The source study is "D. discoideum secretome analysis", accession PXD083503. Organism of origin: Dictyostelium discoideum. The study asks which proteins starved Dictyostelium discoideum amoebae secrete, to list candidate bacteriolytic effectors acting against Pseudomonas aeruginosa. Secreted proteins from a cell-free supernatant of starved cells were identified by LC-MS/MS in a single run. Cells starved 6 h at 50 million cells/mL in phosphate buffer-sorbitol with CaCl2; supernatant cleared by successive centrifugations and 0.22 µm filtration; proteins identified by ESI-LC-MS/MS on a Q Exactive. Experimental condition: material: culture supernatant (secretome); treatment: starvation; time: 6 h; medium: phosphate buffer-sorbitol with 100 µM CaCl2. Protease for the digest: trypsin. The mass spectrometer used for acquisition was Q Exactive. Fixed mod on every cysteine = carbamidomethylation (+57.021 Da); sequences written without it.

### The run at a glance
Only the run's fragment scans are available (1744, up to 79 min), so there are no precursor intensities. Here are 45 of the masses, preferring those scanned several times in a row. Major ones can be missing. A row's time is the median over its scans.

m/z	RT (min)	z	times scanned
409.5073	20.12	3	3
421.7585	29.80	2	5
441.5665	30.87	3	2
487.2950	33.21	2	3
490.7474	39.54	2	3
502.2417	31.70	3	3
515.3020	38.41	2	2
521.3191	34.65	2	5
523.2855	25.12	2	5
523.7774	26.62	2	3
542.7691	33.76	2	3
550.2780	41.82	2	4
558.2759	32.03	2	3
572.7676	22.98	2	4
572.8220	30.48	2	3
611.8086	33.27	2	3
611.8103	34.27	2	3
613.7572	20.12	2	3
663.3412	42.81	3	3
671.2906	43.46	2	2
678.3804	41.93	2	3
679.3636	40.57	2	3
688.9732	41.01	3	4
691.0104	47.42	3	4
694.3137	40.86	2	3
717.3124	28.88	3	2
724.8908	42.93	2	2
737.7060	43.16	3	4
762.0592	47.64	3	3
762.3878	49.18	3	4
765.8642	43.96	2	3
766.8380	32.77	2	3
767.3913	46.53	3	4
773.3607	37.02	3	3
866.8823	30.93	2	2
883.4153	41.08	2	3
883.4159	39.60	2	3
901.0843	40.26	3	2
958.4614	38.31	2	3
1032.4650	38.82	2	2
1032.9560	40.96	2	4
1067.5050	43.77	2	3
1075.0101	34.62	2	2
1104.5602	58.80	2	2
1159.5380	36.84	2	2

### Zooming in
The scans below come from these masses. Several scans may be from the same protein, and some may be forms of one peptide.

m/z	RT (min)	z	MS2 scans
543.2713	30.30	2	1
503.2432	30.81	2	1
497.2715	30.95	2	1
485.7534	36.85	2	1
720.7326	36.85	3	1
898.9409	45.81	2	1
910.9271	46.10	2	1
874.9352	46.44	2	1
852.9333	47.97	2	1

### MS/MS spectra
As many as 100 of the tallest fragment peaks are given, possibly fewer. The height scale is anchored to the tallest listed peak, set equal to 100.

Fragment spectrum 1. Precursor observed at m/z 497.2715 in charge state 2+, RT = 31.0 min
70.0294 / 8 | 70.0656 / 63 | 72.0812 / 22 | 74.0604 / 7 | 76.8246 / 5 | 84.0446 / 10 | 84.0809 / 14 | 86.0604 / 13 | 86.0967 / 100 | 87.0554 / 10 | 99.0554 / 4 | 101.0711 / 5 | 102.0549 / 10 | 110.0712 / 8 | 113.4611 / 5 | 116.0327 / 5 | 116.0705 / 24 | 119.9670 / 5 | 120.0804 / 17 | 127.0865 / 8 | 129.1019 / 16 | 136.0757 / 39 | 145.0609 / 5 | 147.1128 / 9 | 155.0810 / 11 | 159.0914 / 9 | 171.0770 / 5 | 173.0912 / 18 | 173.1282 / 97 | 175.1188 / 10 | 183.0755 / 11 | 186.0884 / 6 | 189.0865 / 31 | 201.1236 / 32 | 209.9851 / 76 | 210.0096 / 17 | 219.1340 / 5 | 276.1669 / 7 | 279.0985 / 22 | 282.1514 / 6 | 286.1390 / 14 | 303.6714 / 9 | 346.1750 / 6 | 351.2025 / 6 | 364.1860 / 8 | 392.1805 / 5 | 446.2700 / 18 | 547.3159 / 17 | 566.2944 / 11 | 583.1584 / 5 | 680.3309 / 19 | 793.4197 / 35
Best candidate: SILNSQGFK 80% / something else 20%
Protein: Lysozyme C-like protein DDB_G0291137 (lyC2, Q54F36), if the peptide is right
Matched peaks:
mz,ion
147.1128,y1
351.2025,y3
566.2944,y5
680.3309,y6
793.4197,y7
201.1236,b2
129.1019,y1-H2O
173.1282,a2
84.0446,imm. Q-NH3
84.0809,imm. K-NH3
86.0967,imm. L/I
87.0554,imm. N
101.0711,imm. Q
120.0804,imm. F

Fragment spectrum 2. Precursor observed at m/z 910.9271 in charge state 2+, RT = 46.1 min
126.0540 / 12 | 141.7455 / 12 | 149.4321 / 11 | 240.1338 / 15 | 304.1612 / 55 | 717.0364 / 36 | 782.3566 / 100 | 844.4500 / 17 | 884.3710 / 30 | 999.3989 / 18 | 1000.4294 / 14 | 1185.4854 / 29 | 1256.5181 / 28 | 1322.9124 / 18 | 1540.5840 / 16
Best candidate: GSLPPLAWDGSSAYDER 90%
Protein: Kelch repeat-containing protein (DDB_G0275911, Q552S8)
Matched peaks:
mz,ion
304.1612,y2
884.3710,y8
999.3989,y9
1185.4854,y10
1256.5181,y11
782.3566,y14^2
240.1338,b3-H2O

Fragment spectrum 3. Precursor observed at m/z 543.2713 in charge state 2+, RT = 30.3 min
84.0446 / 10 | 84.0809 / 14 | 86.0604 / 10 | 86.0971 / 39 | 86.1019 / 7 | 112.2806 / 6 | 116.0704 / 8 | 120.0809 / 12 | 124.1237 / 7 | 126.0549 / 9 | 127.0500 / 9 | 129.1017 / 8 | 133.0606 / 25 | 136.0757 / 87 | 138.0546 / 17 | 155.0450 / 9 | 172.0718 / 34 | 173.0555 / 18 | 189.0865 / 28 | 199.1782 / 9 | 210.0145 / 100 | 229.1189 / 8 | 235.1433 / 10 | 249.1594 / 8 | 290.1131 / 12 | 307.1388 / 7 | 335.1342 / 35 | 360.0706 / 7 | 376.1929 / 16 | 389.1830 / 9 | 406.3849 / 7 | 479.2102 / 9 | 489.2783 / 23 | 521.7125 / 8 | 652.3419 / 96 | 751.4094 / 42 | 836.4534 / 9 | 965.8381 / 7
Best candidate: GNYVYLSGGR 99%
Protein: Kelch repeat-containing protein (DDB_G0275911, Q552S8)
Matched peaks:
mz,ion
376.1929,y4
489.2783,y5
652.3419,y6
751.4094,y7
172.0718,b2
335.1342,b3
155.0450,b2-NH3
307.1388,a3
86.0971,imm. L/I
136.0757,imm. Y

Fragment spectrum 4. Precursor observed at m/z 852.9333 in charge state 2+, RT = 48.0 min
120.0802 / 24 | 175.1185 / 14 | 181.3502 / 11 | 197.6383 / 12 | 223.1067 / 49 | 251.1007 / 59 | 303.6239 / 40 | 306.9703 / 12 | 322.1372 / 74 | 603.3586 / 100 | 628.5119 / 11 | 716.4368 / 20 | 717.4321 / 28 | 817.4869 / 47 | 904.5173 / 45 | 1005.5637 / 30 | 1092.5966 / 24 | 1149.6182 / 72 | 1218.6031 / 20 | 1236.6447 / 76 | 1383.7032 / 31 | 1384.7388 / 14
Best candidate: SYAFSGSTSTLPAFIR 99%
Protein: Kelch repeat-containing protein (DDB_G0275911, Q552S8)
Matched peaks:
mz,ion
175.1185,y1
603.3586,y5
716.4368,y6
817.4869,y7
904.5173,y8
1005.5637,y9
1092.5966,y10
1149.6182,y11
1236.6447,y12
251.1007,b2
322.1372,b3
223.1067,a2
120.0802,imm. F

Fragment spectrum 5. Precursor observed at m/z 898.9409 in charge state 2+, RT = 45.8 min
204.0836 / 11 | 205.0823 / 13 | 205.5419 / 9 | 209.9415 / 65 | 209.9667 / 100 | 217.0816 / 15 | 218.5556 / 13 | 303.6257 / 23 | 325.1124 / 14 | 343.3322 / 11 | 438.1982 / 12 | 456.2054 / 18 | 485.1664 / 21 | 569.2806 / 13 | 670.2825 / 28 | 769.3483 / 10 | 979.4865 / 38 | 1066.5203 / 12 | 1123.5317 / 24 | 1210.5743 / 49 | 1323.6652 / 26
Best candidate: GSLSEISGSPLVNDMYK 90%
Protein: Kelch repeat-containing protein (DDB_G0275911, Q552S8)
Matched peaks:
mz,ion
670.2825,y5
769.3483,y6
979.4865,y8
1066.5203,y9
1123.5317,y10
1210.5743,y11
1323.6652,y12
456.2054,b5-H2O
569.2806,b6-H2O

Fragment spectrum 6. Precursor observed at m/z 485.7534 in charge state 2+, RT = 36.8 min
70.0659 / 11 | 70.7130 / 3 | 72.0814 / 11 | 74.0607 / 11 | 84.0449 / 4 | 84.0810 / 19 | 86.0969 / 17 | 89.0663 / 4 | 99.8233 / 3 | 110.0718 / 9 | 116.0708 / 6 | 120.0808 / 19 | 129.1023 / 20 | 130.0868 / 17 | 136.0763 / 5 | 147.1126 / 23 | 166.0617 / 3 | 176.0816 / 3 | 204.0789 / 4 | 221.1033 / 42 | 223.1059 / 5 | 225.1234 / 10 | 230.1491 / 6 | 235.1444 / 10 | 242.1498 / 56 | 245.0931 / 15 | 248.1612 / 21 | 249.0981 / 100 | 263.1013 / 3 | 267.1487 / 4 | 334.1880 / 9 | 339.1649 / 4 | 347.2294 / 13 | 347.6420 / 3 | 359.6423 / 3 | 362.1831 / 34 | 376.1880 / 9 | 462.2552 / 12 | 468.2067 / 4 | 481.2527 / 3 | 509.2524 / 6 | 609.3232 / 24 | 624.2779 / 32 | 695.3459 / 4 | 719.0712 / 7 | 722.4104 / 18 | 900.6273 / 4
Best candidate: (-17.03)-QHLFDVTK 99%
Protein: Kelch repeat-containing protein (DDB_G0275911, Q552S8)
Matched peaks:
mz,ion
147.1126,y1
248.1612,y2
347.2294,y3
462.2552,y4
609.3232,y5
722.4104,y6
249.0981,b2
362.1831,b3
509.2524,b4
624.2779,b5
129.1023,y1-H2O
130.0868,y1-NH3
230.1491,y2-H2O
84.0449,a1
221.1033,a2
334.1880,a3
481.2527,a4
263.1013,internal-FD
376.1880,internal-LFD
72.0814,imm. V
74.0607,imm. T
84.0810,imm. K-NH3
86.0969,imm. L/I
110.0718,imm. H
120.0808,imm. F

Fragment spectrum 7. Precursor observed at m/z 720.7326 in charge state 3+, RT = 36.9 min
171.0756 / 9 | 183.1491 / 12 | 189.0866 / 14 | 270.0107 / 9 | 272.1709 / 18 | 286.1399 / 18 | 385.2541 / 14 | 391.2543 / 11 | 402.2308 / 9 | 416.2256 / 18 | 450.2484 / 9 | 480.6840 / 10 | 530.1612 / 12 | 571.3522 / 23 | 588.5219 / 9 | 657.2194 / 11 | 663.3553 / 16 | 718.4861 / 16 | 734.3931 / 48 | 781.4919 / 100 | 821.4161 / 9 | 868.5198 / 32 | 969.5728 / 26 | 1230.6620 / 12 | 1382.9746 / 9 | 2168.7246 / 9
Best candidate: IQHANVAPVSSSTSPISVIPR 99%
Protein: Integrin beta-like protein C (sibC, Q54JA5)
Matched peaks:
mz,ion
272.1709,y2
385.2541,y3
571.3522,y5
781.4919,y7
391.2543,y7^2
868.5198,y8
969.5728,y9
1230.6620,y12
450.2484,b4
663.3553,b6
734.3931,b7
416.2256,b8^2
171.0756,internal-ST-H2O
189.0866,internal-ST
286.1399,internal-TSP

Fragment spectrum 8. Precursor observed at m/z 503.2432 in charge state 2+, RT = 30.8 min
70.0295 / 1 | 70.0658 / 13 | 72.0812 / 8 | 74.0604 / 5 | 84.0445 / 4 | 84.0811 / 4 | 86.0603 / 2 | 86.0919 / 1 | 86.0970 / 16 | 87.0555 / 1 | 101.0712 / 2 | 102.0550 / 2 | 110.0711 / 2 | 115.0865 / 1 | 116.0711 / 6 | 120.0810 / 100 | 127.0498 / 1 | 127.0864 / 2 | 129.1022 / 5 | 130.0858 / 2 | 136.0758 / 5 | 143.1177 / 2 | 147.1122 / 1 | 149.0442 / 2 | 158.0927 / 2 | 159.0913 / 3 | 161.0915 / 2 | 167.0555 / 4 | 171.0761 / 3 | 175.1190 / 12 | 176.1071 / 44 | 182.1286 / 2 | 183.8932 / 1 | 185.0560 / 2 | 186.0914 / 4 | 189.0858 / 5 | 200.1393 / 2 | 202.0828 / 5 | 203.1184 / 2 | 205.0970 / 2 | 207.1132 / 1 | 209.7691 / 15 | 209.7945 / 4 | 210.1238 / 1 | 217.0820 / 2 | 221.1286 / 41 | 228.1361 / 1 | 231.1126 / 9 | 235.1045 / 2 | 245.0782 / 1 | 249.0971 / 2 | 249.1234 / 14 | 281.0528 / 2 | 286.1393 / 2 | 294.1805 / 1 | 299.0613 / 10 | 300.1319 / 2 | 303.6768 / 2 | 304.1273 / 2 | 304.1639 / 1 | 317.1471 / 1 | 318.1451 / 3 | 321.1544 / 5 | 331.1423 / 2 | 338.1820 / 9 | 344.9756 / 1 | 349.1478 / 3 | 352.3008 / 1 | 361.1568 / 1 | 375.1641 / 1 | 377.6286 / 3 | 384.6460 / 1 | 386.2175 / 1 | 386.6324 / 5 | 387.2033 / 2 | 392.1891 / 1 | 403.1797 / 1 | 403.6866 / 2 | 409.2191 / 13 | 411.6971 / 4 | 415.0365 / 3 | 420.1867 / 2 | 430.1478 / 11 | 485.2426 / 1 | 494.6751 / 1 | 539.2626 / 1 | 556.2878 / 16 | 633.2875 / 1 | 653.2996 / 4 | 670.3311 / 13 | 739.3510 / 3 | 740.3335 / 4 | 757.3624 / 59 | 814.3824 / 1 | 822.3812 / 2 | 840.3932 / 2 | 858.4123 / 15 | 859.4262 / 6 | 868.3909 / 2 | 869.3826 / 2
Best candidate: FTSNFAYR 99%
Protein: Integrin beta-like protein C (sibC, Q54JA5)
Matched peaks:
mz,ion
175.1190,y1
338.1820,y2
409.2191,y3
556.2878,y4
670.3311,y5
757.3624,y6
858.4123,y7
249.1234,b2
158.0927,y1-NH3
321.1544,y2-NH3
392.1891,y3-NH3
539.2626,y4-NH3
653.2996,y5-NH3
739.3510,y6-H2O
740.3335,y6-NH3
840.3932,y7-H2O
231.1126,b2-H2O
318.1451,b3-H2O
221.1286,a2
161.0915,internal-TS-CO
171.0761,internal-TS-H2O
189.0858,internal-TS
202.0828,internal-SN
331.1423,internal-SNF-H2O
349.1478,internal-SNF
420.1867,internal-SNFA
74.0604,imm. T
87.0555,imm. N
120.0810,imm. F
136.0758,imm. Y

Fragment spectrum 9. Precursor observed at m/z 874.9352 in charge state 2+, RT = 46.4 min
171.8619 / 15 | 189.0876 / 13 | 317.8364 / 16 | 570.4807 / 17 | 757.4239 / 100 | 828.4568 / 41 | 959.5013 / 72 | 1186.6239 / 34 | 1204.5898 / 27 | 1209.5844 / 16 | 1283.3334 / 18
Best candidate: TSSWTNLMAPSSITPR 90%
Protein: Kelch repeat-containing protein (DDB_G0275911, Q552S8)
Matched peaks:
mz,ion
757.4239,y7
828.4568,y8
959.5013,y9
1186.6239,y11
189.0876,b2

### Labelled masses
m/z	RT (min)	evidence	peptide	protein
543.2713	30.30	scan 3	GNYVYLSGGR	Kelch repeat-containing protein (Q552S8)
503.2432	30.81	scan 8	FTSNFAYR	sibC
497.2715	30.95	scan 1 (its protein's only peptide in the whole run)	SILNSQGFK (uncertain)	lyC2, if the peptide is right (rests on one peptide)
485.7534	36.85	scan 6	(-17.03)-QHLFDVTK	Kelch repeat-containing protein (Q552S8)
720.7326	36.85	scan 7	IQHANVAPVSSSTSPISVIPR	sibC
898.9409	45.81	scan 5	GSLSEISGSPLVNDMYK	Kelch repeat-containing protein (Q552S8)
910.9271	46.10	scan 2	GSLPPLAWDGSSAYDER	Kelch repeat-containing protein (Q552S8)
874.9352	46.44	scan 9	TSSWTNLMAPSSITPR	Kelch repeat-containing protein (Q552S8)
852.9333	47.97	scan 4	SYAFSGSTSTLPAFIR	Kelch repeat-containing protein (Q552S8)

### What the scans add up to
- Scans 2, 3, 4, 5, 6 and 9: 6 peptides of Kelch repeat-containing protein (DDB_G0275911, Q552S8). These scans cover residues 42-58, 88-103, 114-123, 175-190, 270-277 and 364-380 of its 385 residues.
- Scans 7 and 8: 2 peptides of Integrin beta-like protein C (sibC, Q54JA5). These scans cover residues 41-48 and 989-1009 of its 1954 residues.